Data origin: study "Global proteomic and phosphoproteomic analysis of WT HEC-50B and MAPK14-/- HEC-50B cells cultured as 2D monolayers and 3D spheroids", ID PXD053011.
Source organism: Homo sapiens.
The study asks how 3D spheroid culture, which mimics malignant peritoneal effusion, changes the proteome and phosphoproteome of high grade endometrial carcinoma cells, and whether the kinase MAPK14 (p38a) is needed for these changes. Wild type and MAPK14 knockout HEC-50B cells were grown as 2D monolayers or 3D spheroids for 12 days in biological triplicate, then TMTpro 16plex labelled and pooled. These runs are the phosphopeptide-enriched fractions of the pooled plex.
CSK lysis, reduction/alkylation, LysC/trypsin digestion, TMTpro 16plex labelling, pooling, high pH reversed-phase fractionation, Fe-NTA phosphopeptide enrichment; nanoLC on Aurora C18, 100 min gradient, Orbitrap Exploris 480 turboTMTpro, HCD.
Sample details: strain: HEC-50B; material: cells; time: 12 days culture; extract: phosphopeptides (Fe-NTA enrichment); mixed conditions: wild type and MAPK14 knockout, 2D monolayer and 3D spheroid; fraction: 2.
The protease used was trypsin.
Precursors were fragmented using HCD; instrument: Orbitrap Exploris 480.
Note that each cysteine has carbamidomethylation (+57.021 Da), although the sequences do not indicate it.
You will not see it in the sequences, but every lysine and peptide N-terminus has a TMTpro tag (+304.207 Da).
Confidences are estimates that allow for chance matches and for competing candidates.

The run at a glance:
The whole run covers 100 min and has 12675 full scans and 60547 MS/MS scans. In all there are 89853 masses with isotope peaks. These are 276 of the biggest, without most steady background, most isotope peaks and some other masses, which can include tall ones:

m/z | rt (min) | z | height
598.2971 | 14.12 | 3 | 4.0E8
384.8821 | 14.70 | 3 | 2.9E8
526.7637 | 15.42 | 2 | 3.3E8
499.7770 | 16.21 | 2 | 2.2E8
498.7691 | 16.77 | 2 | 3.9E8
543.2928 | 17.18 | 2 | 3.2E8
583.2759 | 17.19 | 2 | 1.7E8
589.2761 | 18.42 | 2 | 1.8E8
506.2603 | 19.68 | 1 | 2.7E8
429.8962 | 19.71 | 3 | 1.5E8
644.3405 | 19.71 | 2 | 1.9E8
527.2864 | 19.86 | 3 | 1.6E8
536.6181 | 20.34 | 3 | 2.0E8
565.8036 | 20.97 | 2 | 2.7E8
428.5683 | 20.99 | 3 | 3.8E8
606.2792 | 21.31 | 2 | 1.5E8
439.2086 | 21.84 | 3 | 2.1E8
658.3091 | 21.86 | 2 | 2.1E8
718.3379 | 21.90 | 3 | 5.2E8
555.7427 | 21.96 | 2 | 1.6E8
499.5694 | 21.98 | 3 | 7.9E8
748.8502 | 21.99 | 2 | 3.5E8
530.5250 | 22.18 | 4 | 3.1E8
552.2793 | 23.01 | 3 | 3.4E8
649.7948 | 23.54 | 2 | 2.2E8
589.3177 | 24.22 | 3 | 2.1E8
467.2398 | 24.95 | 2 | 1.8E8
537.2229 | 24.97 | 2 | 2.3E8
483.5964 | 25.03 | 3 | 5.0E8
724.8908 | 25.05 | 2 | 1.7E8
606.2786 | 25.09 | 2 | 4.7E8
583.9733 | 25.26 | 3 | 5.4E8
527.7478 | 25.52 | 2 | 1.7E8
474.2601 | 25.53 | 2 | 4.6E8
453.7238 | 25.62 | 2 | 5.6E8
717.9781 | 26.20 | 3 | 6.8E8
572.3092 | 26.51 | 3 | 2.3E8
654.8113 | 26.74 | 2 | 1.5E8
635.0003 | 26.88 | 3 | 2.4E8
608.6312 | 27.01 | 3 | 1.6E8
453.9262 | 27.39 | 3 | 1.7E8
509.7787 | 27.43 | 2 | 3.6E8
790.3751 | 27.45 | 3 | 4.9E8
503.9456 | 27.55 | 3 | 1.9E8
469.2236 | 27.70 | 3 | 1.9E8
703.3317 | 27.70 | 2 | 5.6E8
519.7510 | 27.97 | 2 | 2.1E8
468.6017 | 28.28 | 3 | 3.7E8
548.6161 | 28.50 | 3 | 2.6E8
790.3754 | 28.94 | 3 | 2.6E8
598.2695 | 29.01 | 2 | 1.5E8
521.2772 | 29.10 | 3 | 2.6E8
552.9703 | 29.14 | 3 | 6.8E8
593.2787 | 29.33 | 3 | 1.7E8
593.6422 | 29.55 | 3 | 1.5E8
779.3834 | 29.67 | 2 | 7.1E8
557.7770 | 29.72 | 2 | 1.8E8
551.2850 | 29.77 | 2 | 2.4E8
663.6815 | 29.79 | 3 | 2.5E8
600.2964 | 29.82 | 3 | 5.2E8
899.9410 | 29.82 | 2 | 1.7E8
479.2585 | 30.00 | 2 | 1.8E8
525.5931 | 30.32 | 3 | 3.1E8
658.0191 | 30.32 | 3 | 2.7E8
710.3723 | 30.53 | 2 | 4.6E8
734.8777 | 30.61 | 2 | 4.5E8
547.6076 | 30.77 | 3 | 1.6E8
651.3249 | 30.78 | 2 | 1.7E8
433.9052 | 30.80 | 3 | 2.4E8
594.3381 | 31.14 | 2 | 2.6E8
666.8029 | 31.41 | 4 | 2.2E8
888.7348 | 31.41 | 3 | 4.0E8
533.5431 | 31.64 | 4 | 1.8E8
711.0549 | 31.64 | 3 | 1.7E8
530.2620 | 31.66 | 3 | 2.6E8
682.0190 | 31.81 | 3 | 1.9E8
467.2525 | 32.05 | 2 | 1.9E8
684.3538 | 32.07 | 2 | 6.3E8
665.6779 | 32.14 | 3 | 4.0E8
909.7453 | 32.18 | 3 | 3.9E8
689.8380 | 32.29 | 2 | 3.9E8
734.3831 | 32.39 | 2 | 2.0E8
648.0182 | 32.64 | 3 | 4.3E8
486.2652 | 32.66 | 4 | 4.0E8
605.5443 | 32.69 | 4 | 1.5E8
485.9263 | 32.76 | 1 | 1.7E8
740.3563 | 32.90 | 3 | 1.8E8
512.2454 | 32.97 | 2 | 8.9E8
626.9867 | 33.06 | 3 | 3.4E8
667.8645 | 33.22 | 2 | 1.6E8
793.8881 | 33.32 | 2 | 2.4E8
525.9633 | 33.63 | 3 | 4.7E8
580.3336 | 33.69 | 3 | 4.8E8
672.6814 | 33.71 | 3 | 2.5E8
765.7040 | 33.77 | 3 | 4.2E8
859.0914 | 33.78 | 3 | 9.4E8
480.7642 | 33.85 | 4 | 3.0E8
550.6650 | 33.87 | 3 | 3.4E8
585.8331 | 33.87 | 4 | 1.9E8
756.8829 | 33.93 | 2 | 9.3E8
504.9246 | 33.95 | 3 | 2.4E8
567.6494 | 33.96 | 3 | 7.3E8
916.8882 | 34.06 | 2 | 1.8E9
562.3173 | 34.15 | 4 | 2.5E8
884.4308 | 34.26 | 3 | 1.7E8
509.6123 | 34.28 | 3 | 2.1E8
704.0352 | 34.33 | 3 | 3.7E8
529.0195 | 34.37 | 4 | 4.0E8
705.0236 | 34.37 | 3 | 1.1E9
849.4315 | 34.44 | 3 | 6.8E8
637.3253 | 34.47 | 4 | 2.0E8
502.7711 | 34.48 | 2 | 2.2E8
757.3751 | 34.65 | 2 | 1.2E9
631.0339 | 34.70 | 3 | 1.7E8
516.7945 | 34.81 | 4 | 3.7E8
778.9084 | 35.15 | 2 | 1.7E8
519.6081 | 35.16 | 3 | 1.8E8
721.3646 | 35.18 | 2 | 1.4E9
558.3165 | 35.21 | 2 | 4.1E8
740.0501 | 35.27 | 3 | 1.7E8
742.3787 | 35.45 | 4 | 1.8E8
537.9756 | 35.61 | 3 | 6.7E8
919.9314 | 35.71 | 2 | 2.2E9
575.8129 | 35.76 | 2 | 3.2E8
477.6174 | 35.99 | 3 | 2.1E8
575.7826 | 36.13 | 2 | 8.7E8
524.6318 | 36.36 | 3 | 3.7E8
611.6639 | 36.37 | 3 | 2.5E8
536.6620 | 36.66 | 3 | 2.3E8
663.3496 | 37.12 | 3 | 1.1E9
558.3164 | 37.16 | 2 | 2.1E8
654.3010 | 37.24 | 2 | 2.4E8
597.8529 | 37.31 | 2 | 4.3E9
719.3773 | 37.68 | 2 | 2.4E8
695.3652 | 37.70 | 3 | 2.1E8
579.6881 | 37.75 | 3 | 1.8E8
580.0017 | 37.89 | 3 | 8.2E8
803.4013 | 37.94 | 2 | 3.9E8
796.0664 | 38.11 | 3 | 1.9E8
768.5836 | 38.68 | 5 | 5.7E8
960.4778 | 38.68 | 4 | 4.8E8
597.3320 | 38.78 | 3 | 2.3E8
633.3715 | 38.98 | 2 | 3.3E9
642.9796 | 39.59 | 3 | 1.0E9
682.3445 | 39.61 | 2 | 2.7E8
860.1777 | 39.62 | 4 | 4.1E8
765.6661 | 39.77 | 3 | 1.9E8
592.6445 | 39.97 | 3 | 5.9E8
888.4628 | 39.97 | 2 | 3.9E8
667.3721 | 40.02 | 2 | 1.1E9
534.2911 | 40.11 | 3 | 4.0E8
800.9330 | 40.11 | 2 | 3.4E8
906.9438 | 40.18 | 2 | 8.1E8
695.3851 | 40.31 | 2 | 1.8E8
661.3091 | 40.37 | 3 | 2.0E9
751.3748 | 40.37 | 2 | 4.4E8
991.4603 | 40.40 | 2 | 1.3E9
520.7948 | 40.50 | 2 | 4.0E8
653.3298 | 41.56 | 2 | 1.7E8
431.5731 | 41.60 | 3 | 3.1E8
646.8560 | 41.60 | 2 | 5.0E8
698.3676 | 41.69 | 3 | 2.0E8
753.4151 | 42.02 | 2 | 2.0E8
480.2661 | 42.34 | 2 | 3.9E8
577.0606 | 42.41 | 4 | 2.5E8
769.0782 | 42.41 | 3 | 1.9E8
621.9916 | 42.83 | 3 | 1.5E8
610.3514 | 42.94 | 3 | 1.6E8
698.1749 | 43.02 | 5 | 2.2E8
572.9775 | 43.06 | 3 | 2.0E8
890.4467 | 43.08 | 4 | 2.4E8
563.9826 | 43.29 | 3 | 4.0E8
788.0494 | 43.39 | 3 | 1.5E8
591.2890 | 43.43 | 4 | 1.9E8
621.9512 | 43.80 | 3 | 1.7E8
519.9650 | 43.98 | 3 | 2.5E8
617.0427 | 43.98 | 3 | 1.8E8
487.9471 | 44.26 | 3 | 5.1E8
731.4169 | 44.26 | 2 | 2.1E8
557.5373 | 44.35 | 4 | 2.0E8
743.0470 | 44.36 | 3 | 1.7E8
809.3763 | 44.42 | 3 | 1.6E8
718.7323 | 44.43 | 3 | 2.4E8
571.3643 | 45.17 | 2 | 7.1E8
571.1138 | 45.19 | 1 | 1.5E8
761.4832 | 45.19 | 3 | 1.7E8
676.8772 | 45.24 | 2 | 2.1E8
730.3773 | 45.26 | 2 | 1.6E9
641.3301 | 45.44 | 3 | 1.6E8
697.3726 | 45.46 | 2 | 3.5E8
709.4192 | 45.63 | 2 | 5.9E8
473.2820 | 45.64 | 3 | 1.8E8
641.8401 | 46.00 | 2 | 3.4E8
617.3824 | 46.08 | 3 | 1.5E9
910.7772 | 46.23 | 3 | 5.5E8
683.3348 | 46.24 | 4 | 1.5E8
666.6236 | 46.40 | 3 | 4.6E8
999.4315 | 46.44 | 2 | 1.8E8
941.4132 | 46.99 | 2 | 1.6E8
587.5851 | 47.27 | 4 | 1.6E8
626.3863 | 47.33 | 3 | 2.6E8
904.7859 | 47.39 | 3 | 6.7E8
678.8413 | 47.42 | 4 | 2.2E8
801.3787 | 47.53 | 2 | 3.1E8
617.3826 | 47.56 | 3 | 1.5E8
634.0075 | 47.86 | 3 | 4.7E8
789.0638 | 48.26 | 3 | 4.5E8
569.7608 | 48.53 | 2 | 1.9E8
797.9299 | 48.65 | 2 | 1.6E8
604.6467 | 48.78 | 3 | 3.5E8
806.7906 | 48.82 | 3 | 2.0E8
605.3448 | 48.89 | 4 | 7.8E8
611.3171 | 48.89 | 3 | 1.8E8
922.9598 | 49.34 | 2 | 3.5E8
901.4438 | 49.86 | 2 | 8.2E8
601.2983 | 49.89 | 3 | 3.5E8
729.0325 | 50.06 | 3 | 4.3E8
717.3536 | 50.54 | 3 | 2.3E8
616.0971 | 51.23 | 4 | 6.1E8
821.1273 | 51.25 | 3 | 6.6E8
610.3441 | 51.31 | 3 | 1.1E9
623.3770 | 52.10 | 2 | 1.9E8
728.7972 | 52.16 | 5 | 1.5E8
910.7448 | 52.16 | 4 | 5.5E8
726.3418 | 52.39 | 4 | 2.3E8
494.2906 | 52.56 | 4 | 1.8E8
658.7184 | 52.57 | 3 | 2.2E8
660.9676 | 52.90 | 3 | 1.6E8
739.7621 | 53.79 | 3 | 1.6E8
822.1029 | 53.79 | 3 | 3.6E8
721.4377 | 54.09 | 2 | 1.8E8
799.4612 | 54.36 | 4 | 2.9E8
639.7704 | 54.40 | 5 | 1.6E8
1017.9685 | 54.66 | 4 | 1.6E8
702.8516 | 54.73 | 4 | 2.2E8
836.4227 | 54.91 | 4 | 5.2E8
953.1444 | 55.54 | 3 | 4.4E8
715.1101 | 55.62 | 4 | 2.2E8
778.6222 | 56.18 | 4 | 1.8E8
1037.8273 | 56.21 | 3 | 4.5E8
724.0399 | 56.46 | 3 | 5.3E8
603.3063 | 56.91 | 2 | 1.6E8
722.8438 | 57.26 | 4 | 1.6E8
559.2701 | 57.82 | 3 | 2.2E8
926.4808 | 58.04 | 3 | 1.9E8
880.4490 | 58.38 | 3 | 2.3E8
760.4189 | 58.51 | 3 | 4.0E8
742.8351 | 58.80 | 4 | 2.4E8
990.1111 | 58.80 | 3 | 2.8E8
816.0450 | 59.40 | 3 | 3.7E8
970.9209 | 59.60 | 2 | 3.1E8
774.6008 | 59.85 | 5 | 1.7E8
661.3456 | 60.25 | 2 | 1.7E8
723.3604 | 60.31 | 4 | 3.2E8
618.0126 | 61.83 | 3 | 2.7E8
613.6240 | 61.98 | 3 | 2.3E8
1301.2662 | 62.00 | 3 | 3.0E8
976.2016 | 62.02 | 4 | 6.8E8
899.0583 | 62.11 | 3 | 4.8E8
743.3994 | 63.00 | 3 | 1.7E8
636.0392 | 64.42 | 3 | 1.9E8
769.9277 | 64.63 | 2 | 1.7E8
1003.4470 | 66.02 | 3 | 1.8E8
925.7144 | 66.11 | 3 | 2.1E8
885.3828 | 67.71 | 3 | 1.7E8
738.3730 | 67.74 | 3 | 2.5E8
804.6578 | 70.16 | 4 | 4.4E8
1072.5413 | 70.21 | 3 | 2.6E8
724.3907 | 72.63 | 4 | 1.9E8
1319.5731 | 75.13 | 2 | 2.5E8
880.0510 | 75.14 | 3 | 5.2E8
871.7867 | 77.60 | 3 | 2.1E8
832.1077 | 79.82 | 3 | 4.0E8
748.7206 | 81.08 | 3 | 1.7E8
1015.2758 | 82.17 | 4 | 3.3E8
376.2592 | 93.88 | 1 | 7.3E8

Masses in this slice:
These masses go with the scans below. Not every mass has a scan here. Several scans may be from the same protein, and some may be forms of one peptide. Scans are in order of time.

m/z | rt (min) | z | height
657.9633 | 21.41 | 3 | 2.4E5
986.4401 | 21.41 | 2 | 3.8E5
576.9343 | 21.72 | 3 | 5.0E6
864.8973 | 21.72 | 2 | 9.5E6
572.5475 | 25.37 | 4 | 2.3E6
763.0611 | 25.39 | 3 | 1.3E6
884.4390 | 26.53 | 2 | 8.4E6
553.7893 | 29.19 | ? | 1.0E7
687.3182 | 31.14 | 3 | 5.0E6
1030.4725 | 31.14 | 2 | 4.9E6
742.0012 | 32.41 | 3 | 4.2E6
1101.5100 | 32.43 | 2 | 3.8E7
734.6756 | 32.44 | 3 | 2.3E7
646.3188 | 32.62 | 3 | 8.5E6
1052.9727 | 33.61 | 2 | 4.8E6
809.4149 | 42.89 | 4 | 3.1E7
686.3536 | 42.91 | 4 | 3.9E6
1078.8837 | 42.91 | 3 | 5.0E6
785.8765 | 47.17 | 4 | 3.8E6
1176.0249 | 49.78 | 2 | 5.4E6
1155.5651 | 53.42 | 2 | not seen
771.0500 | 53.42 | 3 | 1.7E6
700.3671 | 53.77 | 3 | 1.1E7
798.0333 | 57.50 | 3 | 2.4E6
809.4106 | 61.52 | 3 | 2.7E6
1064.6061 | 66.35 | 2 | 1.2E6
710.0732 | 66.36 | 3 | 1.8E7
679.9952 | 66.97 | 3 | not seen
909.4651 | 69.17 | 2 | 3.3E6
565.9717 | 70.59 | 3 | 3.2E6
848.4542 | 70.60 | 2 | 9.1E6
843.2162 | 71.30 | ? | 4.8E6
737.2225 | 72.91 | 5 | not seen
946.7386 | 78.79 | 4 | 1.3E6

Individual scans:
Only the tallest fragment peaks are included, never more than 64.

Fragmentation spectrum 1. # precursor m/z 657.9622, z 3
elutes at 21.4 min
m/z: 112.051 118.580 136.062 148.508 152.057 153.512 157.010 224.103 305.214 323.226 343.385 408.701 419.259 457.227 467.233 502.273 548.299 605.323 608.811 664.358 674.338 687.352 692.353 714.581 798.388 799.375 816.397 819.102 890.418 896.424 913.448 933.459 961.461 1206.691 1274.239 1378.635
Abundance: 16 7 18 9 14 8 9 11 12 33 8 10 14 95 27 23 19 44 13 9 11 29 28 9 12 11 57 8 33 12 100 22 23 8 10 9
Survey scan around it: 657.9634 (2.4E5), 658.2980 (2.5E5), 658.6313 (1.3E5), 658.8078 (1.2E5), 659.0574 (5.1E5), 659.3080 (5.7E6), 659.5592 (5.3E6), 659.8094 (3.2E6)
Call: NEGSES(+79.97)APEGQAQQR
Confidence in the match: 0.95
Source protein: Y-box-binding protein 1 (YBX1, P67809)
Ions assigned: y4 502.27, y6 687.35, y7 816.40, y7^2 408.70, y8 913.45, y8^2 457.23, b1 419.26, b2 548.30, b3 605.32, b4 692.35, y7-H2O 798.39, y7-NH3 799.38, y8-NH3 896.42, b4-H2O 674.34, b6-H3PO4 890.42, b7-H3PO4 961.46, a4 664.36, tag ion 305.21

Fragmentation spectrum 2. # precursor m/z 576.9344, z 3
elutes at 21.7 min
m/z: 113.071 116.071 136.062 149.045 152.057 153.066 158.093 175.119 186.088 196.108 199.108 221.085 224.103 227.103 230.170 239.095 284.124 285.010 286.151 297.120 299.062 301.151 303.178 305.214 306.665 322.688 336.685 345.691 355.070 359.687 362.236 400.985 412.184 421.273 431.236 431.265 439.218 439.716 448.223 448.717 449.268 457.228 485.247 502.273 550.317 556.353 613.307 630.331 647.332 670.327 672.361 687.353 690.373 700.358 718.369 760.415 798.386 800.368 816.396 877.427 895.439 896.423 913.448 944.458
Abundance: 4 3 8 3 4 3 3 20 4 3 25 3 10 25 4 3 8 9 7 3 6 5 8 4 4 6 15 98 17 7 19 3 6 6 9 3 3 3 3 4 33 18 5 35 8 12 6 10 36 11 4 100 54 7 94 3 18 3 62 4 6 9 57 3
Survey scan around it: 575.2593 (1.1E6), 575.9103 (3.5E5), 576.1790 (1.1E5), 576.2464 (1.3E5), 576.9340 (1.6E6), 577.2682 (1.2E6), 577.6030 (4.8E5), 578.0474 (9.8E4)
Compared with scan 1, the neutral mass is about 243.08 Da lighter. Recurring here: that scan's y4, y6, y7, y8 and y8^2. Moved by the same mass: scan 1's b3 to 362.24 (b1 here), b4 to 449.27 (b2 here).
Call: GSES(+79.97)APEGQAQQR
Confidence in the match: 0.98
Source protein: Y-box-binding protein 1 (YBX1, P67809)
Ions assigned: y1 175.12, y2 303.18, y3 431.24, y4 502.27, y5 630.33, y6 687.35, y7 816.40, y8 913.45, y8^2 457.23, b1 362.24, b2 449.27, y1-NH3 158.09, y2-NH3 286.15, y4-NH3 485.25, y5-NH3 613.31, y6-NH3 670.33, y7-H2O 798.39, y8-H2O 895.44, y8-NH3 896.42, y8-H2O^2 448.22, y8-NH3^2 448.72, b4-H3PO4 647.33, b5-H3PO4 718.37, b7-H3PO4 944.46, a2 421.27, a3 550.32, int. GQ 186.09, int. PE-CO 199.11, int. PE 227.10, int. PEG 284.12, int. PEGQ 412.18, tag ion 305.21

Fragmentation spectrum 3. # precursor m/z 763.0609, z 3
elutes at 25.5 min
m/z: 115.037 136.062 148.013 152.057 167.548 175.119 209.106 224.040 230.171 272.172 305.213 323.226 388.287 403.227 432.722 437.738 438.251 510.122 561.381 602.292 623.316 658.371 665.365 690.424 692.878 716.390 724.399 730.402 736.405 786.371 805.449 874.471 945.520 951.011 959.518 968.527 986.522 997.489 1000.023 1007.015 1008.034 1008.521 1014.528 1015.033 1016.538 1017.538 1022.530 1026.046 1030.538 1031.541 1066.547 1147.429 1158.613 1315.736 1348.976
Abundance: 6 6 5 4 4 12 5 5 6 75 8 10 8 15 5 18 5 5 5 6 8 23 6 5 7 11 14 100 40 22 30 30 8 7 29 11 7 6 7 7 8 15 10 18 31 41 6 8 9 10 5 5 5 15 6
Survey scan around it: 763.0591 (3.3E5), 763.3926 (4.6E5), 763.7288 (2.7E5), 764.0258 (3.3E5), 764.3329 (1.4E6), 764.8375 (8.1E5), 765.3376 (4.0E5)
Call: TRQDS(+79.97)PKPSGSGEPR
Confidence in the match: 0.99
Source protein: Transcription factor HIVEP3 (HIVEP3, Q5T1R4)
Ions assigned: y1 175.12, y2 272.17, y6 602.29, y8 786.37, y10 1315.74, y10^2 658.37, b3 690.42, b4 805.45, b4^2 403.23, b13^2 1008.52, y11-H3PO4^2 692.88, b5-H3PO4 874.47, b5-H3PO4^2 437.74, b13-H3PO4^2 959.52, b14-H3PO4^2 1008.03, precursor-H3PO4^3 730.40, tag ion 305.21

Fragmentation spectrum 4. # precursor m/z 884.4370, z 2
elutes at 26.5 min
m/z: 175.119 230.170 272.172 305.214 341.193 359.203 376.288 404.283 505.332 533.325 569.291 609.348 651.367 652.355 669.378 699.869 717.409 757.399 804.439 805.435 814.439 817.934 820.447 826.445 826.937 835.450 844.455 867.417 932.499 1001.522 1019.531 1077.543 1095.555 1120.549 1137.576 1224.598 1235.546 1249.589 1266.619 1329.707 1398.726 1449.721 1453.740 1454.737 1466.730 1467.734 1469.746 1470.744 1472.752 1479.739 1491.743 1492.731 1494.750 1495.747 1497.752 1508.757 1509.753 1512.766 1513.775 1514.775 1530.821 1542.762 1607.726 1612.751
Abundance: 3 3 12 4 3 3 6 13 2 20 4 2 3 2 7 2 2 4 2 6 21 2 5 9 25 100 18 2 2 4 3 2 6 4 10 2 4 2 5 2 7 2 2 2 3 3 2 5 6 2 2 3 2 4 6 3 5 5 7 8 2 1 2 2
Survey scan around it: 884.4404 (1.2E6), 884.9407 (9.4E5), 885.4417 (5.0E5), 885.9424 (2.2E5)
Call: VEPSSQSPGRS(+79.97)PR
Confidence in the match: 0.55
Competing matches: VEPSSQS(+79.97)PGRSPR - 0.40
Source protein: ELKS/Rab6-interacting/CAST family member 1 (ERC1, Q8IUD2)
Ions assigned (first sequence): y1 175.12, y2 272.17, y11 1235.55, b1 404.28, b2 533.33, b4 717.41, b5 804.44, b6 932.50, b7 1019.53, b10 1329.71, y3-H3PO4 341.19, y6-H3PO4 651.37, y11-H3PO4 1137.58, y11-H3PO4^2 569.29, y12-H3PO4 1266.62, b7-H2O 1001.52, b11-H3PO4 1398.73, b11-H3PO4^2 699.87, a1 376.29, a2 505.33, precursor-H3PO4^2 835.45, tag ion 305.21

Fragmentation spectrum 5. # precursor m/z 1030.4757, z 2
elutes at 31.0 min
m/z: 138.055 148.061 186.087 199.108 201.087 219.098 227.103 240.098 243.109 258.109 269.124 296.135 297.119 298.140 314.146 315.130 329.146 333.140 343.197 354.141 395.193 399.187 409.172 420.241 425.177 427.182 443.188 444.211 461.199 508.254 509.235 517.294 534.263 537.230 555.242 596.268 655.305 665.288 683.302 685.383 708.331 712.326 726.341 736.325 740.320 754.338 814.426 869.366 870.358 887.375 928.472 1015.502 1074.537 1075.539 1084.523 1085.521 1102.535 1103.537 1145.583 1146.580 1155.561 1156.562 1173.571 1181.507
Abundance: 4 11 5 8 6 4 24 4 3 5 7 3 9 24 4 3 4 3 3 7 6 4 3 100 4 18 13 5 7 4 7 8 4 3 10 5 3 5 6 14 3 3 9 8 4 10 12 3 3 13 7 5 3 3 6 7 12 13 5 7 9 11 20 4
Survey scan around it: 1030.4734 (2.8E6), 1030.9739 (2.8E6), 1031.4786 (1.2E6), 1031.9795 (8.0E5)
Call: DPPAENSSAPEAEQGGAE
Confidence in the match: 0.99
Source protein: Y-box-binding protein 1 (YBX1, P67809)
Ions assigned: y1 148.06, y2 219.10, y4 333.14, y5 461.20, y9 887.38, b1 420.24, b2 517.29, b4 685.38, b5 814.43, b6 928.47, b7 1015.50, b8 1102.54, b9 1173.57, y2-H2O 201.09, y3-H2O 258.11, y4-H2O 315.13, y5-H2O 443.19, y9-H2O 869.37, b8-H2O 1084.52, b9-H2O 1155.56, a8 1074.54, a9 1145.58, int. QG 186.09, int. PE-CO 199.11, int. PE 227.10, int. QGG 243.11, int. PAE 298.14, int. QGGA 314.15, int. AEQ 329.15, int. PPAE 395.19, int. PEAE 427.18, int. PPAEN 509.24, int. PEAEQ 555.24, int. PPAENS 596.27, a8 13C 1075.54, b8-H2O 13C 1085.52, b8 13C 1103.54, a9 13C 1146.58, b9-H2O 13C 1156.56

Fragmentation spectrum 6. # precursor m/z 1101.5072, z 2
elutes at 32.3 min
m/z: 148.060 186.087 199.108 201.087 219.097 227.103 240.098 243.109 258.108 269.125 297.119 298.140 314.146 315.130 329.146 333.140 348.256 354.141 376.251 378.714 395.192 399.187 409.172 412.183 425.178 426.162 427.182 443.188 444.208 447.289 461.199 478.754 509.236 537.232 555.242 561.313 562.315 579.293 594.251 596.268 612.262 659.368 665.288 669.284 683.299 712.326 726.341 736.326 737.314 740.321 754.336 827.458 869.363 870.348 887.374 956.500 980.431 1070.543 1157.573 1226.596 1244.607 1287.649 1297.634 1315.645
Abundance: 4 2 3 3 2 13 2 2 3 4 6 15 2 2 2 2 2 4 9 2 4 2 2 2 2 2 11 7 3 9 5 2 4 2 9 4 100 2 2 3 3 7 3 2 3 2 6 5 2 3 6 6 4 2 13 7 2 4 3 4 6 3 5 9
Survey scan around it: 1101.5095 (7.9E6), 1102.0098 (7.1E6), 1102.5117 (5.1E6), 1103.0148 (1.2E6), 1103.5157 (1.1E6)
Relative to scan 5, this peptide measures about 142.06 Da heavier. Recurring here: scan 5's y1, y2, y4, y5 and y9. Moved by the same mass: that scan's b1 to 562.32 (b3 here), b2 to 659.37 (b4 here), b4 to 827.46 (b6 here), b5 to 956.50 (b7 here), b6 to 1070.54 (b8 here).
Call: AADPPAENSSAPEAEQGGAE
Confidence in the match: 0.99
Source protein: Y-box-binding protein 1 (YBX1, P67809)
Ions assigned: y1 148.06, y2 219.10, y4 333.14, y5 461.20, y9 887.37, b1 376.25, b2 447.29, b3 562.32, b4 659.37, b6 827.46, b7 956.50, b8 1070.54, b9 1157.57, b10 1244.61, b11 1315.65, y2-H2O 201.09, y3-H2O 258.11, y4-H2O 315.13, y5-H2O 443.19, y9-H2O 869.36, y9-NH3 870.35, b10-H2O 1226.60, b11-H2O 1297.63, a1 348.26, a11 1287.65, int. QG 186.09, int. PE-CO 199.11, int. PE 227.10, int. QGG 243.11, int. PAE 298.14, int. QGGA 314.15, int. AEQ 329.15, int. PPAE 395.19, int. PAEN 412.18, int. PEAE 427.18, int. PPAEN 509.24, int. PEAEQ 555.24, int. PPAENS 596.27, int. PEAEQG 612.26

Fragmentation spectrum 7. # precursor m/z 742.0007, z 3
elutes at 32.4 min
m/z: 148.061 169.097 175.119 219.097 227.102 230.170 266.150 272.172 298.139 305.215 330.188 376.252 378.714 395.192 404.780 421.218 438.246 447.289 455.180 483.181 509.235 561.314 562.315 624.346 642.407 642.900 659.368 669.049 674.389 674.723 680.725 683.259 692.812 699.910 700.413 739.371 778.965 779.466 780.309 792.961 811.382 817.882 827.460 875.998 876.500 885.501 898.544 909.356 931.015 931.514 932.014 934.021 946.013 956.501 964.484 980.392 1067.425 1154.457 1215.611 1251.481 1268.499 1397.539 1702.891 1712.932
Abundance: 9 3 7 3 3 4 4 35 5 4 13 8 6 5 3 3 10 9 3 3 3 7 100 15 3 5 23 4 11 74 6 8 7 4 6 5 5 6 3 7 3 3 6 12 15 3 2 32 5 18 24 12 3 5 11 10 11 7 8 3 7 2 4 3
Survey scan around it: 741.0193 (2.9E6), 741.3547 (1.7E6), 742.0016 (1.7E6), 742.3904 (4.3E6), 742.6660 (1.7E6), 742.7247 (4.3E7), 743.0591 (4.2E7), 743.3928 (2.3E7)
Call: unassigned

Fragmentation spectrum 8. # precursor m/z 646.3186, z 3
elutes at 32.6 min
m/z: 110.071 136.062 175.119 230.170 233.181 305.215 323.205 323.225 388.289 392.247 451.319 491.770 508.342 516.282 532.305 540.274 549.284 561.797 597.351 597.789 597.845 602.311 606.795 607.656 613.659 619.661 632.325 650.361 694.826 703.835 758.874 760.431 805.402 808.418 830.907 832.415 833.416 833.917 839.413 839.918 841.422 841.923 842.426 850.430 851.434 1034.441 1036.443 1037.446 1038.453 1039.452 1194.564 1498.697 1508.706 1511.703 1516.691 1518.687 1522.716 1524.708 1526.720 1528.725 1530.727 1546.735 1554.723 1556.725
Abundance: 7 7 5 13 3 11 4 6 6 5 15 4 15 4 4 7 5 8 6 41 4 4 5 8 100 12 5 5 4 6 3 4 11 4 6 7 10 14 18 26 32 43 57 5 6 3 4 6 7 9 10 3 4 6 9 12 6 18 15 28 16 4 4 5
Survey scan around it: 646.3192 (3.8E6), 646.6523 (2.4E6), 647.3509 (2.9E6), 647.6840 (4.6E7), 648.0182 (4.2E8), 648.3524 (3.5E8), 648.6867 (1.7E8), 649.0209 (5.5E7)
Call: SAS(+79.97)FERDDHGK
Confidence in the match: 0.90
Competing matches: S(+79.97)ASFERDDHGK - 0.10
Source protein: Transcription factor HIVEP3 (HIVEP3, Q5T1R4)
Ions assigned (first sequence): y1 451.32, y2 508.34, y3^2 323.21, y4 760.43, y6^2 516.28, b1 392.25, b3-H3PO4 532.31, b5-H3PO4 808.42, b7-H3PO4^2 540.27, b8-H3PO4 1194.56, b8-H3PO4^2 597.79, b10-H3PO4^2 694.83, precursor-H3PO4^3 613.66, imm(H) 110.07, tag ion 305.22

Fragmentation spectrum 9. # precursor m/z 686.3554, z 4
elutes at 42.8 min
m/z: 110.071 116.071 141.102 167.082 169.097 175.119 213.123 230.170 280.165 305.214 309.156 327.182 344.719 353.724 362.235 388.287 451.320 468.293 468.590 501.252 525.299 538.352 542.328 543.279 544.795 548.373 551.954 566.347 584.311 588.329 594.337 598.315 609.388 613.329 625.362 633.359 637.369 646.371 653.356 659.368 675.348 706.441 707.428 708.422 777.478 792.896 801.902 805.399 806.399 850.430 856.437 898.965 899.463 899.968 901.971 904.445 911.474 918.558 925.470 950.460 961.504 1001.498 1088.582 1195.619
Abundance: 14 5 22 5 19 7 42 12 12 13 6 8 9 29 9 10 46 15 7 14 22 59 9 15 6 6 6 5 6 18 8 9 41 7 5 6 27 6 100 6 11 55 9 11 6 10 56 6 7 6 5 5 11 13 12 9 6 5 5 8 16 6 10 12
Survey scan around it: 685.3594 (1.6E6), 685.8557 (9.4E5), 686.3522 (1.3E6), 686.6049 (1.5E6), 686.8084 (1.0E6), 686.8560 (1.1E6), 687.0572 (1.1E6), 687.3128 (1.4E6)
Call: GYQPPNPHPGPSS(+79.97)PPAAPASK
Confidence in the match: 0.75
Competing matches: GYQPPNPHPGPS(+79.97)SPPAAPASK - 0.25
Source protein: Ribonuclease P protein subunit p25 (RPP25, Q9BUL9)
Ions assigned (first sequence): y1 451.32, y2 538.35, y3 609.39, y4 706.44, y4^2 353.72, y5 777.48, b1 362.24, b2 525.30, b3 653.36, b6 961.50, b8 1195.62, b8^2 598.32, b10^2 675.35, y4-H2O^2 344.72, b13-H3PO4^2 801.90, b14-H3PO4^2 850.43, a3 625.36, int. PA-CO 141.10, int. PA 169.10, int. PPN 309.16, imm(H) 110.07, tag ion 305.21

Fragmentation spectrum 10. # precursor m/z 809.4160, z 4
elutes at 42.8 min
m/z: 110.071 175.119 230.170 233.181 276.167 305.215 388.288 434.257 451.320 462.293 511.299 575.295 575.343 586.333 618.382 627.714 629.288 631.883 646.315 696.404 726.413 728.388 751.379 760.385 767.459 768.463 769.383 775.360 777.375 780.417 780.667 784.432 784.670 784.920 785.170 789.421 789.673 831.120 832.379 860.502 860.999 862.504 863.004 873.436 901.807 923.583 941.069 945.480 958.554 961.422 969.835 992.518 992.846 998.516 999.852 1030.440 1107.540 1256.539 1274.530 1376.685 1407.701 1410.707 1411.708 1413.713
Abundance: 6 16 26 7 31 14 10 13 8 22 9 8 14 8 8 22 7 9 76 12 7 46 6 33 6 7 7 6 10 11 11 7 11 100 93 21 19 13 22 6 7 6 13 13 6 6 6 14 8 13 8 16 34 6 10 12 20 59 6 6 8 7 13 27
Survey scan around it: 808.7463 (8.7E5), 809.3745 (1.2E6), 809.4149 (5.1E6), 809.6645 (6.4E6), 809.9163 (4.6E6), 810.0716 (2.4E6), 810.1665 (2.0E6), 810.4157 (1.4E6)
Call: EGKPEIEGKPES(+79.97)EGEPGSETR
Confidence in the match: 0.99
Source protein: Transcription elongation factor A protein-like 4 (TCEAL4, Q96EI5)
Ions assigned: y1 175.12, y2 276.17, y6 646.32, y7 775.36, y8 832.38, y9 961.42, b1 434.26, b3 923.58, b3^2 462.29, b5^2 575.34, b6^2 631.88, b7^2 696.40, b9^2 941.07, b9^3 627.71, y6-NH3 629.29, y10-H3PO4 1030.44, y12-H3PO4 1256.54, y14-H3PO4^2 873.44, y18-H3PO4^2 1107.54, precursor-H3PO4^4 784.92, int. PEIEGK 958.55, tag ion 305.22, precursor-H3PO4^4 13C 785.17

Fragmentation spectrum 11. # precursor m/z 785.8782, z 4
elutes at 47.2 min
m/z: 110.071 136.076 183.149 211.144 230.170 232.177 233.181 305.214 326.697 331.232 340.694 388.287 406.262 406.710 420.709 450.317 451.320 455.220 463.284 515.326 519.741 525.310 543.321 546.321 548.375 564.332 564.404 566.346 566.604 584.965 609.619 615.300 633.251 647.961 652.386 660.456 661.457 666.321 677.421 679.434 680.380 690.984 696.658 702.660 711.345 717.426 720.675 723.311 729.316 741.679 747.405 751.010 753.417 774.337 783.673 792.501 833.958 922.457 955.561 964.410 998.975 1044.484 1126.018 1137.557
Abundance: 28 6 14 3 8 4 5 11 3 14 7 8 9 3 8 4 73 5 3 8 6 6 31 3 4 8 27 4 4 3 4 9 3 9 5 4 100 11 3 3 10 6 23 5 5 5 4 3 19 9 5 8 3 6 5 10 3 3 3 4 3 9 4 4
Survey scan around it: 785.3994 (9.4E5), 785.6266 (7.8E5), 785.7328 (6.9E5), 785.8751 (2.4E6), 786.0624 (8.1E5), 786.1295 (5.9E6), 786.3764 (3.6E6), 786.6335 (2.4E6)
Call: THHCS(+79.97)EEKEDEDYMPIK
Confidence in the match: 0.99
Source protein: Peptidyl-prolyl cis-trans isomerase-like 4 (PPIL4, Q8WUA2)
Ions assigned: y1 451.32, y2 564.40, y3 661.46, y3^2 331.23, y4 792.50, y5 955.56, b1 406.26, b2 543.32, b3 680.38, b3^2 340.69, b4^2 420.71, b7^2 633.25, b8^3 566.60, b9^3 609.62, b10^3 647.96, b12^3 729.32, b13^3 783.67, b2-H2O 525.31, b5-H3PO4^2 455.22, b6-H3PO4^2 519.74, b10-H3PO4^2 922.46, b12-H3PO4^2 1044.48, b13-H3PO4^2 1126.02, a2 515.33, a3 652.39, int. PI-CO 183.15, int. PI 211.14, imm(H) 110.07, imm(Y) 136.08, tag ion 305.21

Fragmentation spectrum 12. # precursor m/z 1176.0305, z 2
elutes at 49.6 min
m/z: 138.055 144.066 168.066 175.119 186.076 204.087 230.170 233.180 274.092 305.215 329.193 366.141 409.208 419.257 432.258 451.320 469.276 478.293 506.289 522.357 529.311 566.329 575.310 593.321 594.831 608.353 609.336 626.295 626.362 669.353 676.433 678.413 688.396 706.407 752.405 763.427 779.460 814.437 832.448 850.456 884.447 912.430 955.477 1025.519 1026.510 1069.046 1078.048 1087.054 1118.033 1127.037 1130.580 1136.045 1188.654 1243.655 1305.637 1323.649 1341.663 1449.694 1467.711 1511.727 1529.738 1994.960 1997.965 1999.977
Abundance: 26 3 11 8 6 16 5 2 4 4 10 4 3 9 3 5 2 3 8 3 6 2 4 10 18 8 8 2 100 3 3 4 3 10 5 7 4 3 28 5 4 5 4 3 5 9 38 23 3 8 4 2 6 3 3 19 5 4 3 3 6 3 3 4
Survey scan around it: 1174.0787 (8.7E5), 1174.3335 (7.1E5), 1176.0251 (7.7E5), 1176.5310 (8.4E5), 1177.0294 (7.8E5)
Call: NSSLGS(+79.97)PSNLCGS(+79.97)PPGSIR
Confidence in the match: 0.90
Competing matches: NSSLGSPS(+79.97)NLCGS(+79.97)PPGSIR - 0.05
Source protein: RING finger protein unkempt homolog (UNK, Q9C0B0)
Ions assigned (first sequence): y1 175.12, y4 432.26, y5 529.31, y6 626.36, b1 419.26, b2 506.29, b3 593.32, b4 706.41, b5 763.43, y6-H2O 608.35, y6-NH3 609.34, y8-H3PO4 752.41, y10-H3PO4 1025.52, b3-H2O 575.31, b4-H2O 688.40, b6-H3PO4 832.45, b9-H3PO4 1130.58, b10-H3PO4 1243.66, a2 478.29, a4 678.41, precursor-H3PO4^2 1127.04, tag ion 305.22

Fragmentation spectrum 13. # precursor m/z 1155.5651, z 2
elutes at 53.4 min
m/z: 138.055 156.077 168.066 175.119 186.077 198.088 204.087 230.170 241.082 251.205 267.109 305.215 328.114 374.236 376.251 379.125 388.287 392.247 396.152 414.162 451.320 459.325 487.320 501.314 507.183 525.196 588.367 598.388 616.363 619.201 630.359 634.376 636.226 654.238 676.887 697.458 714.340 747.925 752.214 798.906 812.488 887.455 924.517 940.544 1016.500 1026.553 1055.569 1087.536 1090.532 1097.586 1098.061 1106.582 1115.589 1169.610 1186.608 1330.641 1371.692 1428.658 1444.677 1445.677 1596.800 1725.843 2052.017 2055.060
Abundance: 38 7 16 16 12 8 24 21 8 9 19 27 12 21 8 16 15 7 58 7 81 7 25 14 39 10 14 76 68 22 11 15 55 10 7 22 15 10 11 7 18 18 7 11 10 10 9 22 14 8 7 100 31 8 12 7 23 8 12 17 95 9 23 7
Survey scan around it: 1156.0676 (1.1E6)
Call: S(+79.97)LEPQGQVAEQEEAAALR
Confidence in the match: 0.99
Source protein: Protein mono-ADP-ribosyltransferase PARP10 (PARP10, Q53GL7)
Ions assigned: y1 175.12, y5 501.31, y6 630.36, y8 887.46, y9 1016.50, y10 1087.54, y11 1186.61, y13 1371.69, y15 1596.80, y15^2 798.91, y16 1725.84, b3 714.34, b2-H3PO4 487.32, b3-H3PO4 616.36, b7-H3PO4 1026.55, precursor-H3PO4^2 1106.58, tag ion 305.22

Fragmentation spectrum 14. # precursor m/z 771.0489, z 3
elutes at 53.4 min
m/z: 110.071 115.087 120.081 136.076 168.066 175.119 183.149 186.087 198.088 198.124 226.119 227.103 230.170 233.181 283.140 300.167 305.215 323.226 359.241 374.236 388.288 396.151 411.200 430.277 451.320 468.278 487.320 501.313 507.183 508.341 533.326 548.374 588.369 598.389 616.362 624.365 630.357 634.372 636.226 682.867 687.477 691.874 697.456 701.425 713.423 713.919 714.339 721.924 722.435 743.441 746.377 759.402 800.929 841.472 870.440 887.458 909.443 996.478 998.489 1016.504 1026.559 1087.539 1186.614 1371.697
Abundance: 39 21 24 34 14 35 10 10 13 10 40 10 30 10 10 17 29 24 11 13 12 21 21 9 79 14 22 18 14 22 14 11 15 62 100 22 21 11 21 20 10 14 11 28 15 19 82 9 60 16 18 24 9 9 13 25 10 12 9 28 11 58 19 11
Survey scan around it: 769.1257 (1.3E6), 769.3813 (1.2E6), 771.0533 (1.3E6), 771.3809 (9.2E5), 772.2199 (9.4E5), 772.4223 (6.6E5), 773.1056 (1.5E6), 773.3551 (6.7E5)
Call: S(+79.97)LEPQGQVAEQEEAAALR isolated at M+1
Confidence in the match: 0.99
Source protein: Protein mono-ADP-ribosyltransferase PARP10 (PARP10, Q53GL7)
Ions assigned: y1 175.12, y3 359.24, y4 430.28, y5 501.31, y6 630.36, y7 759.40, y8 887.46, y9 1016.50, y10 1087.54, y11 1186.61, y13 1371.70, b3 714.34, b6 996.48, y8-NH3 870.44, y9-H2O 998.49, b2-H3PO4 487.32, b3-H3PO4 616.36, b4-H3PO4 713.42, b5-H3PO4 841.47, b7-H3PO4 1026.56, int. PQG 283.14, int. PQGQ 411.20, tag ion 305.22

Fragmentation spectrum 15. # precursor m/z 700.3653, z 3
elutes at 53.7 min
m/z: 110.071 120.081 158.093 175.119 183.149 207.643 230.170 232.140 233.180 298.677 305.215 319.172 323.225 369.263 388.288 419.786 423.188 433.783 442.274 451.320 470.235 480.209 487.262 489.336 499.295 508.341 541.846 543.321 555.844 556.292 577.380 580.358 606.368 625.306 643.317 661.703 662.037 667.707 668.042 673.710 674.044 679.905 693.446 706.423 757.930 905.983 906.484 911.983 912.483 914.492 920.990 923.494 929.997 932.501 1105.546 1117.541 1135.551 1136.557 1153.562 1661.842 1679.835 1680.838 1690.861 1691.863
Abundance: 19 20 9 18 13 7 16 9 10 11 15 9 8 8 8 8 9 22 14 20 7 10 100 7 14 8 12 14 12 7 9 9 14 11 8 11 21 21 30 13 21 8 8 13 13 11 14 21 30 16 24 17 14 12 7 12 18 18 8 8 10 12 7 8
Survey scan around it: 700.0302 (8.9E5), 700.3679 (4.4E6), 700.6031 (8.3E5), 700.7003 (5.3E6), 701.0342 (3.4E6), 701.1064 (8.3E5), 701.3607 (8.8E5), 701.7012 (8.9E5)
Call: KEPFTFSS(+79.97)PASGR
Confidence in the match: 0.95
Source protein: Transcription initiation factor TFIID subunit 2 (TAF2, Q6P1X5)
Ions assigned: y1 175.12, y2 232.14, y3 319.17, y5 487.26, b1^2 369.26, b2^2 433.78, b4^2 555.84, b5^2 606.37, b6^2 679.91, y1-NH3 158.09, y5-NH3 470.24, y7-H3PO4 643.32, y11-H3PO4 1135.55, b8-H3PO4^2 757.93, b9-H2O 1691.86, precursor-H3PO4^3 667.71, imm(F) 120.08, tag ion 305.22, precursor-H3PO4^3 13C 668.04, y11-H3PO4 13C 1136.56

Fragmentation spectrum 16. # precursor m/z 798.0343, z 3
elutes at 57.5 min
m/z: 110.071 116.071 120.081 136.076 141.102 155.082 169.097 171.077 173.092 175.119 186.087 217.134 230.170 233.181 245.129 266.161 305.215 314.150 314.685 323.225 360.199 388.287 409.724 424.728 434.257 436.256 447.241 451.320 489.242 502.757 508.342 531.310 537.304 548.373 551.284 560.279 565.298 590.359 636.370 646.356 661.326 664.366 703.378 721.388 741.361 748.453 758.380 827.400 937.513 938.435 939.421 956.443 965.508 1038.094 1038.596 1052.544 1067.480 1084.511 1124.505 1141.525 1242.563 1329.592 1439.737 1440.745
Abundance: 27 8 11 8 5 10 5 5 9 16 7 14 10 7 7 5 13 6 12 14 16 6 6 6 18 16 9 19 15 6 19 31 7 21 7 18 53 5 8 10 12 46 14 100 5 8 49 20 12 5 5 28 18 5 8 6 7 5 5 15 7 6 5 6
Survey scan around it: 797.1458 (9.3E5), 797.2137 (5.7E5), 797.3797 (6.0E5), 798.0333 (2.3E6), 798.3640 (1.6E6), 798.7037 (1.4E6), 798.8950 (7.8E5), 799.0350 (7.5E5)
Call: MEVGPFSTGQES(+79.97)PTAENAR
Confidence in the match: 0.99
Source protein: Ribosomal biogenesis protein LAS1L (LAS1L, Q9Y4W2)
Ions assigned: y1 175.12, y3 360.20, y4 489.24, y5 560.28, y6 661.33, y7 758.38, b1 436.26, b2 565.30, b3 664.37, b4 721.39, b6 965.51, b7 1052.54, y7-NH3 741.36, y8-H3PO4 827.40, y9-H3PO4 956.44, y10-H3PO4 1084.51, y11-H3PO4 1141.53, y12-H3PO4 1242.56, y13-H3PO4 1329.59, b3-H2O 646.36, b4-H2O 703.38, a2 537.30, a3 636.37, a6 937.51, int. GP 155.08, int. TA 173.09, int. GQ 186.09, int. PF-CO 217.13, int. PF 245.13, imm(F) 120.08, tag ion 305.22

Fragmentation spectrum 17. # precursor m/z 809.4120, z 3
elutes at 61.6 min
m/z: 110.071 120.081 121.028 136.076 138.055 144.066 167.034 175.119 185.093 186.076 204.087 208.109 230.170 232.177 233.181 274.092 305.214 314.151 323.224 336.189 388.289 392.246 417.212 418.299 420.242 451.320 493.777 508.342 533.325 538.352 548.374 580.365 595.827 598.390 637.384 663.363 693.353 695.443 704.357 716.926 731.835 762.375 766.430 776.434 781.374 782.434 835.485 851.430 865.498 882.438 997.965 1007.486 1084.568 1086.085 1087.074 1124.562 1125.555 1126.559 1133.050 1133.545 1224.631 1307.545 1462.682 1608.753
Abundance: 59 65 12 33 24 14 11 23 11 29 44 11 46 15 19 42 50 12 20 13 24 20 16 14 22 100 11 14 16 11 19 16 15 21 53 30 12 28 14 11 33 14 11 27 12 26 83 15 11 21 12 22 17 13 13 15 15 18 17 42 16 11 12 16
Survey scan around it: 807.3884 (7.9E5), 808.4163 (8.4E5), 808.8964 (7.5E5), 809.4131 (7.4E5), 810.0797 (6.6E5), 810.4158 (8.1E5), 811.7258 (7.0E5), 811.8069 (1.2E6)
Call: SVGDGETVEFDVVEGEK and a sodium ion in place of a proton (+21.982 Da), position not fixed by the fragments
Confidence in the match: 0.90
Source protein: Y-box-binding protein 1 (YBX1, P67809) (or a close relative)
Ions assigned: y1 451.32, y2 580.37, y3 637.38, y4 766.43, y5 865.50, y13^2 882.44, b1 392.25, b4 663.36, b11 1462.68, imm(F) 120.08, tag ion 305.21

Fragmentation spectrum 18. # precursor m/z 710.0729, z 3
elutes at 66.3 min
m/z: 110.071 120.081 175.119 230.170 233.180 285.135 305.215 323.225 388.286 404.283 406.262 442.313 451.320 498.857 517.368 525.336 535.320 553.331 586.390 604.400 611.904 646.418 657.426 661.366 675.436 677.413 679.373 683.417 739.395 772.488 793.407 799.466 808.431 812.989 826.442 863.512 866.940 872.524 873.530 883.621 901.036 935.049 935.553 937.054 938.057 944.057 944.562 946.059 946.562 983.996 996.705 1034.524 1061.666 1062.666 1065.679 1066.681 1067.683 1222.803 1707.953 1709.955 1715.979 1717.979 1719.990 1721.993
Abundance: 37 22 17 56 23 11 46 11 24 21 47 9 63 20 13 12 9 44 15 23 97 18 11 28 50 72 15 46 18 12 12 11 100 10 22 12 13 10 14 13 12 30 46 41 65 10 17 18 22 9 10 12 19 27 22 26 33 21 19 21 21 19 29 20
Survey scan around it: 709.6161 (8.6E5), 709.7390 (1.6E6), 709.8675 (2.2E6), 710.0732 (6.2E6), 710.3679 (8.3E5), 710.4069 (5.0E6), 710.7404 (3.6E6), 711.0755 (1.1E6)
Call: TFWS(+79.97)PELKK
Confidence in the match: 0.99
Source protein: ELKS/Rab6-interacting/CAST family member 1 (ERC1, Q8IUD2) (or a close relative)
Ions assigned: y1 451.32, y2 883.62, y2^2 442.31, y3 996.71, y3^2 498.86, y5 1222.80, y5^2 611.90, b1 406.26, b2 553.33, y6-H3PO4^2 646.42, y8-H3PO4^2 812.99, b2-H2O 535.32, b4-H3PO4 808.43, b6-H3PO4 1034.52, a2 525.34, precursor-H3PO4^3 677.41, int. ELK-H2O 657.43, int. ELK 675.44, int. PELK 772.49, imm(F) 120.08, tag ion 305.22

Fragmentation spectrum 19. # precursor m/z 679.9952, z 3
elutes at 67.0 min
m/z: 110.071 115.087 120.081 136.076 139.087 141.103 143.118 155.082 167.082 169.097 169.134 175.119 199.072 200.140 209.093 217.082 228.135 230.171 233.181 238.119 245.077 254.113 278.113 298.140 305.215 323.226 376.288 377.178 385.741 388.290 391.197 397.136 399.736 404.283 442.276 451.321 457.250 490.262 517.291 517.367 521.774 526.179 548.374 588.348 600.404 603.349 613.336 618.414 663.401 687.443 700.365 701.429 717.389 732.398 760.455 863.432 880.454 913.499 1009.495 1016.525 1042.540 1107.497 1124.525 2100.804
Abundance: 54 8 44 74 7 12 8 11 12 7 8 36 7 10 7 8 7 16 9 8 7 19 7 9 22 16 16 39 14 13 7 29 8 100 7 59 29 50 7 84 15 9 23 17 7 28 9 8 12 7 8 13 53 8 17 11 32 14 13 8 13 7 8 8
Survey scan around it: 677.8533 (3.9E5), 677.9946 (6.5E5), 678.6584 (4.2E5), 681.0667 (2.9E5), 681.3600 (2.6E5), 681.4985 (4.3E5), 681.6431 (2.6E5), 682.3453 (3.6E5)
Call: VLTS(+79.97)EDEYNLLSDR
Confidence in the match: 0.95
Source protein: Protein Niban 1 (NIBAN1, Q9BZQ8)
Ions assigned: y1 175.12, y3 377.18, y4 490.26, y5 603.35, y6 717.39, y7 880.45, y8 1009.50, y9 1124.53, b1 404.28, b2 517.37, b3 618.41, y6-NH3 700.37, y7-NH3 863.43, y9-NH3 1107.50, b3-H2O 600.40, b4-H3PO4 687.44, a1 376.29, int. NL-CO 200.14, int. ED-CO 217.08, int. NL 228.14, int. ED 245.08, int. YN 278.11, int. YNL 391.20, imm(Y) 136.08, tag ion 305.22

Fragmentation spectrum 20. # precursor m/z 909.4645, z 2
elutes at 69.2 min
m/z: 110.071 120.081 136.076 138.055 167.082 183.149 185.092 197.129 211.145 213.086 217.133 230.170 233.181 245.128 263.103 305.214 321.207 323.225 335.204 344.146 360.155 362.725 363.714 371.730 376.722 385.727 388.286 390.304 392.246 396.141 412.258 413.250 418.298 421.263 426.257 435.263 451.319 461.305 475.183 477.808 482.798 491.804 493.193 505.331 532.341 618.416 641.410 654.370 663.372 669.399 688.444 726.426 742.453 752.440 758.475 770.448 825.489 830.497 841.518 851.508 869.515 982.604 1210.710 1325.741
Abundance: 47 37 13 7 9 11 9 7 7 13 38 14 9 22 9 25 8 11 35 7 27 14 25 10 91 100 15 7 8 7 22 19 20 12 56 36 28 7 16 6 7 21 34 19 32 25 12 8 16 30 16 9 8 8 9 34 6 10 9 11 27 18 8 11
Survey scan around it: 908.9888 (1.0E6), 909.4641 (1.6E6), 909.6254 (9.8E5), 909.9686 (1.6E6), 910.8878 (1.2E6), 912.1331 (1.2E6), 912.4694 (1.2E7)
Call: INHTVILDDPFDD
Confidence in the match: 0.99
Source protein: Peptidyl-prolyl cis-trans isomerase-like 4 (PPIL4, Q8WUA2)
Ions assigned: y3 396.14, y4 493.19, b1 418.30, b2 532.34, b3 669.40, b4 770.45, b5 869.52, b6 982.60, b6^2 491.80, b8 1210.71, b9 1325.74, b9^2 663.37, y4-H2O 475.18, b4-H2O 752.44, b5-H2O 851.51, b6-H2O^2 482.80, b9-H2O^2 654.37, a1 390.30, a3 641.41, a4 742.45, a5 841.52, int. LDD 344.15, int. DPF 360.16, imm(H) 110.07, imm(F) 120.08, tag ion 305.21

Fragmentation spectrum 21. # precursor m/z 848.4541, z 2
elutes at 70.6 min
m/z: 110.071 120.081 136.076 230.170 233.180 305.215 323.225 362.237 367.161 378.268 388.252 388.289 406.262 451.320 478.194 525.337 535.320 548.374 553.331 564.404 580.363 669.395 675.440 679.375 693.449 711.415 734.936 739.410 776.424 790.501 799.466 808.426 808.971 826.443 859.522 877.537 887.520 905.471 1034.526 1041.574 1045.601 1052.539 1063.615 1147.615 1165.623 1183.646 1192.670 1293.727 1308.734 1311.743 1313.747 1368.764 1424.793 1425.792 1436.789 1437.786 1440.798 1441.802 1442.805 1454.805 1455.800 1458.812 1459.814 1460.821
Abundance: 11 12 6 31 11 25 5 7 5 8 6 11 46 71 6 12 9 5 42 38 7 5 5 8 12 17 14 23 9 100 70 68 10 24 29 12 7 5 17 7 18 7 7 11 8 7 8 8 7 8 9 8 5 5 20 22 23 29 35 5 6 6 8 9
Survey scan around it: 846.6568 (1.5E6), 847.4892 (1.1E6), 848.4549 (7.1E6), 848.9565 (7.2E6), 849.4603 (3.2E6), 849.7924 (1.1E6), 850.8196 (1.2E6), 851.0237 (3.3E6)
Against scan 18, the neutral mass is about 432.30 Da lighter. Recurring here: scan 18's b1, b2 and y1. Moved by the same mass: that scan's y3 to 564.40 (y2 here), y5 to 790.50 (y4 here).
Call: TFWS(+79.97)PELK
Confidence in the match: 0.99
Source protein: ELKS/Rab6-interacting/CAST family member 1 (ERC1, Q8IUD2) (or a close relative)
Ions assigned: y1 451.32, y2 564.40, y3 693.45, y4 790.50, b1 406.26, b2 553.33, b3 739.41, y3-H2O 675.44, y5-H3PO4 859.52, y6-H3PO4 1045.60, y7-H3PO4 1192.67, b2-H2O 535.32, b4-H3PO4 808.43, b6-H3PO4 1034.53, b7-H3PO4 1147.62, a1 378.27, a2 525.34, a3 711.42, precursor-H3PO4^2 799.47, imm(F) 120.08, tag ion 305.22

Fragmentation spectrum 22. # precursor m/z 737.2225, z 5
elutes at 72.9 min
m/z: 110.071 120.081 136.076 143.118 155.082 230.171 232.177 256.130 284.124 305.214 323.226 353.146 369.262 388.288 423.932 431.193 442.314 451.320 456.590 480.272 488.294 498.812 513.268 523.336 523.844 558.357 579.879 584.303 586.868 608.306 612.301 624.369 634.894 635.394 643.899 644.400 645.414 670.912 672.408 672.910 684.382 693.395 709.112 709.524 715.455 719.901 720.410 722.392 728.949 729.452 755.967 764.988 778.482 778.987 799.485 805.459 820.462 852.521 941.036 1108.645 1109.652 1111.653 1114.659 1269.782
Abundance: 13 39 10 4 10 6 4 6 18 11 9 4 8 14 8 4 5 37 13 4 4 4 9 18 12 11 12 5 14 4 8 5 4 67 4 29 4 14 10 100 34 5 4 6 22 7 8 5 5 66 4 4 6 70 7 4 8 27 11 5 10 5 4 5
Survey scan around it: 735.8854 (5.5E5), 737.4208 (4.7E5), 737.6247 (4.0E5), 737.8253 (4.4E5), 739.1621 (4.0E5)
Call: KPPNLEGIVFPGESGLAPGS(+79.97)YKK
Confidence in the match: 0.99
Source protein: RING finger protein unkempt homolog (UNK, Q9C0B0)
Ions assigned: y1 451.32, y2^2 442.31, y3^2 523.84, y6^2 684.38, y6^3 456.59, y7^2 719.90, y7^3 480.27, b1^2 369.26, b4^2 523.34, b5^2 579.88, b6^2 644.40, b7^2 672.91, b8^2 729.45, b9^2 778.99, b10^2 852.52, y4-H3PO4^2 558.36, y5-H3PO4^2 586.87, y7-H3PO4^2 670.91, y9-H3PO4^2 755.97, y10-H3PO4^2 799.49, y13-H3PO4^2 941.04, b6-H2O 1269.78, b6-H2O^2 635.39, a1 709.52, int. PG 155.08, int. PGE 284.12, int. FPGE 431.19, int. PPNLEG 608.31, imm(F) 120.08, imm(Y) 136.08, tag ion 305.21

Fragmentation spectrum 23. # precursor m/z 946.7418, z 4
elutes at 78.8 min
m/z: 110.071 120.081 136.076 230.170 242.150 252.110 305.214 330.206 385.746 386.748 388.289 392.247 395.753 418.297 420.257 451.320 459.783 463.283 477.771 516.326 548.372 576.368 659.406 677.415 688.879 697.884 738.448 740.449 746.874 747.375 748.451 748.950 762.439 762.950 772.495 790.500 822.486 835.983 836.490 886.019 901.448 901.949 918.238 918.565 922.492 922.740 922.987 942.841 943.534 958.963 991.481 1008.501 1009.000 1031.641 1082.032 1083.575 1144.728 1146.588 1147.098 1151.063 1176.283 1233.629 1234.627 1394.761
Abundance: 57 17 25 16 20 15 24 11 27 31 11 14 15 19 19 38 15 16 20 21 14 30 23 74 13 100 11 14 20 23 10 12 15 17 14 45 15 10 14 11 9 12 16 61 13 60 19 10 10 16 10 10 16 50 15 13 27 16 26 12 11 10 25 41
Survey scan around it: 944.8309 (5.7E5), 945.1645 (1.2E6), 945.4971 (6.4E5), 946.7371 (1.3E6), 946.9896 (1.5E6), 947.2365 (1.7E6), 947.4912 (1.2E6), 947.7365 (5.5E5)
Call: SALTIQLIQNHFVDEYDPTIEDS(+79.97)YRK
Confidence in the match: 0.90
Source protein: GTPase HRas (HRAS, P01112) (or a close relative)
Ions assigned: y1 451.32, y3^2 385.75, y9^2 746.87, b1 392.25, b2 463.28, b3 576.37, b4 677.42, b5 790.50, b6 918.57, b7 1031.64, b8 1144.73, b12^2 835.98, b17^2 1146.59, y4-H3PO4^2 420.26, y5-H3PO4^2 477.77, y6-H3PO4 1083.58, y9-H3PO4 1394.76, y9-H3PO4^2 697.88, y12-H3PO4^2 901.45, y13-H3PO4^2 958.96, y14-H3PO4^2 1008.50, y15-H3PO4^2 1082.03, b4-H2O 659.41, b5-H2O 772.50, a3 548.37, int. IQ 242.15, int. NH 252.11, imm(H) 110.07, imm(F) 120.08, imm(Y) 136.08, tag ion 305.21, y9^2 13C 747.38, b12^2 13C 836.49, y12-H3PO4^2 13C 901.95, y14-H3PO4^2 13C 1009.00, b17^2 13C 1147.10

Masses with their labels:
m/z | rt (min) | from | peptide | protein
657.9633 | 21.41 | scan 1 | NEGSES(+79.97)APEGQAQQR | YBX1
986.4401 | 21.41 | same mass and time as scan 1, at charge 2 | NEGSES(+79.97)APEGQAQQR | YBX1
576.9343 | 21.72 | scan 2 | GSES(+79.97)APEGQAQQR | YBX1
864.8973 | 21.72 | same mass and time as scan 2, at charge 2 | GSES(+79.97)APEGQAQQR | YBX1
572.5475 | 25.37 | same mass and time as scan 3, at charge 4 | TRQDS(+79.97)PKPSGSGEPR | HIVEP3
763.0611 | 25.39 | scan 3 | TRQDS(+79.97)PKPSGSGEPR | HIVEP3
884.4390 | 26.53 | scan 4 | VEPSSQSPGRS(+79.97)PR (site uncertain) | ERC1
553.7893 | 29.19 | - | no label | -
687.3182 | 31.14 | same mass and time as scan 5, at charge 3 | DPPAENSSAPEAEQGGAE | YBX1
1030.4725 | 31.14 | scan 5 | DPPAENSSAPEAEQGGAE | YBX1
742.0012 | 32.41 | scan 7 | no label | -
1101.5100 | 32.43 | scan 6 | AADPPAENSSAPEAEQGGAE | YBX1
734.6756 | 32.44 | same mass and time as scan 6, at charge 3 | AADPPAENSSAPEAEQGGAE | YBX1
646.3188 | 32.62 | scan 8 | SAS(+79.97)FERDDHGK (site uncertain) | HIVEP3
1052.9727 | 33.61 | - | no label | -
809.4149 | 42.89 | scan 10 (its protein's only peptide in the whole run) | EGKPEIEGKPES(+79.97)EGEPGSETR | TCEAL4 (rests on one peptide)
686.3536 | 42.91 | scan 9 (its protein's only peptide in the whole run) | GYQPPNPHPGPSS(+79.97)PPAAPASK (site uncertain) | RPP25 (rests on one peptide)
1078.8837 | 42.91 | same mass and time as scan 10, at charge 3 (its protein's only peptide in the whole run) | EGKPEIEGKPES(+79.97)EGEPGSETR | TCEAL4 (rests on one peptide)
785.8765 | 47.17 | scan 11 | THHCS(+79.97)EEKEDEDYMPIK | PPIL4
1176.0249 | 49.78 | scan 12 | NSSLGS(+79.97)PSNLCGS(+79.97)PPGSIR (site uncertain) | UNK
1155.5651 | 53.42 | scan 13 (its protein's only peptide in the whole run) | S(+79.97)LEPQGQVAEQEEAAALR | PARP10 (rests on one peptide)
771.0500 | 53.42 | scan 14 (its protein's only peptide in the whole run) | S(+79.97)LEPQGQVAEQEEAAALR isolated at M+1 | PARP10 (rests on one peptide)
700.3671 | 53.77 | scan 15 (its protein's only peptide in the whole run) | KEPFTFSS(+79.97)PASGR | TAF2 (rests on one peptide)
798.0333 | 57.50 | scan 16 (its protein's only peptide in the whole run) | MEVGPFSTGQES(+79.97)PTAENAR | LAS1L (rests on one peptide)
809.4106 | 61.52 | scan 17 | SVGDGETVEFDVVEGEK with a sodium ion in place of a proton (+21.982 Da) (unlocalised) | YBX1 (or a close relative)
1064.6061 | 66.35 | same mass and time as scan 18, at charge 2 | TFWS(+79.97)PELKK | ERC1 (or a close relative)
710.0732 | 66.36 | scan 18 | TFWS(+79.97)PELKK | ERC1 (or a close relative)
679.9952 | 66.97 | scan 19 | VLTS(+79.97)EDEYNLLSDR | NIBAN1
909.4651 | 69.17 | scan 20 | INHTVILDDPFDD | PPIL4
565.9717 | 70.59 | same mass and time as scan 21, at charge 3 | TFWS(+79.97)PELK | ERC1 (or a close relative)
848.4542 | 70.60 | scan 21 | TFWS(+79.97)PELK | ERC1 (or a close relative)
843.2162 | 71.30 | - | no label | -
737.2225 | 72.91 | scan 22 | KPPNLEGIVFPGESGLAPGS(+79.97)YKK | UNK
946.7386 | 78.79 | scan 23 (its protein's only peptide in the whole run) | SALTIQLIQNHFVDEYDPTIEDS(+79.97)YRK | HRAS (or a close relative) (rests on one peptide)

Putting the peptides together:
- Scans 1, 2, 5, 6 and 17: 5 peptides of Y-box-binding protein 1 (YBX1, P67809). These scans cover residues 102-118, 171-185 and 305-324 of its 324 residues. 1 of the peptides could also come from a close relative.
- Scans 3 and 8: 2 peptides of Transcription factor HIVEP3 (HIVEP3, Q5T1R4). These scans cover residues 946-956 and 2378-2392 of its 2406 residues.
- Scans 4, 18 and 21: 3 peptides of ELKS/Rab6-interacting/CAST family member 1 (ERC1, Q8IUD2). These scans cover residues 11-23 and 188-196 of its 1116 residues. 2 of the peptides could also come from a close relative.
- Scans 11 and 20: 2 peptides of Peptidyl-prolyl cis-trans isomerase-like 4 (PPIL4, Q8WUA2). These scans cover residues 156-168 and 389-405 of its 492 residues.
- Scans 12 and 22: 2 peptides of RING finger protein unkempt homolog (UNK, Q9C0B0). These scans cover residues 373-414 of its 810 residues.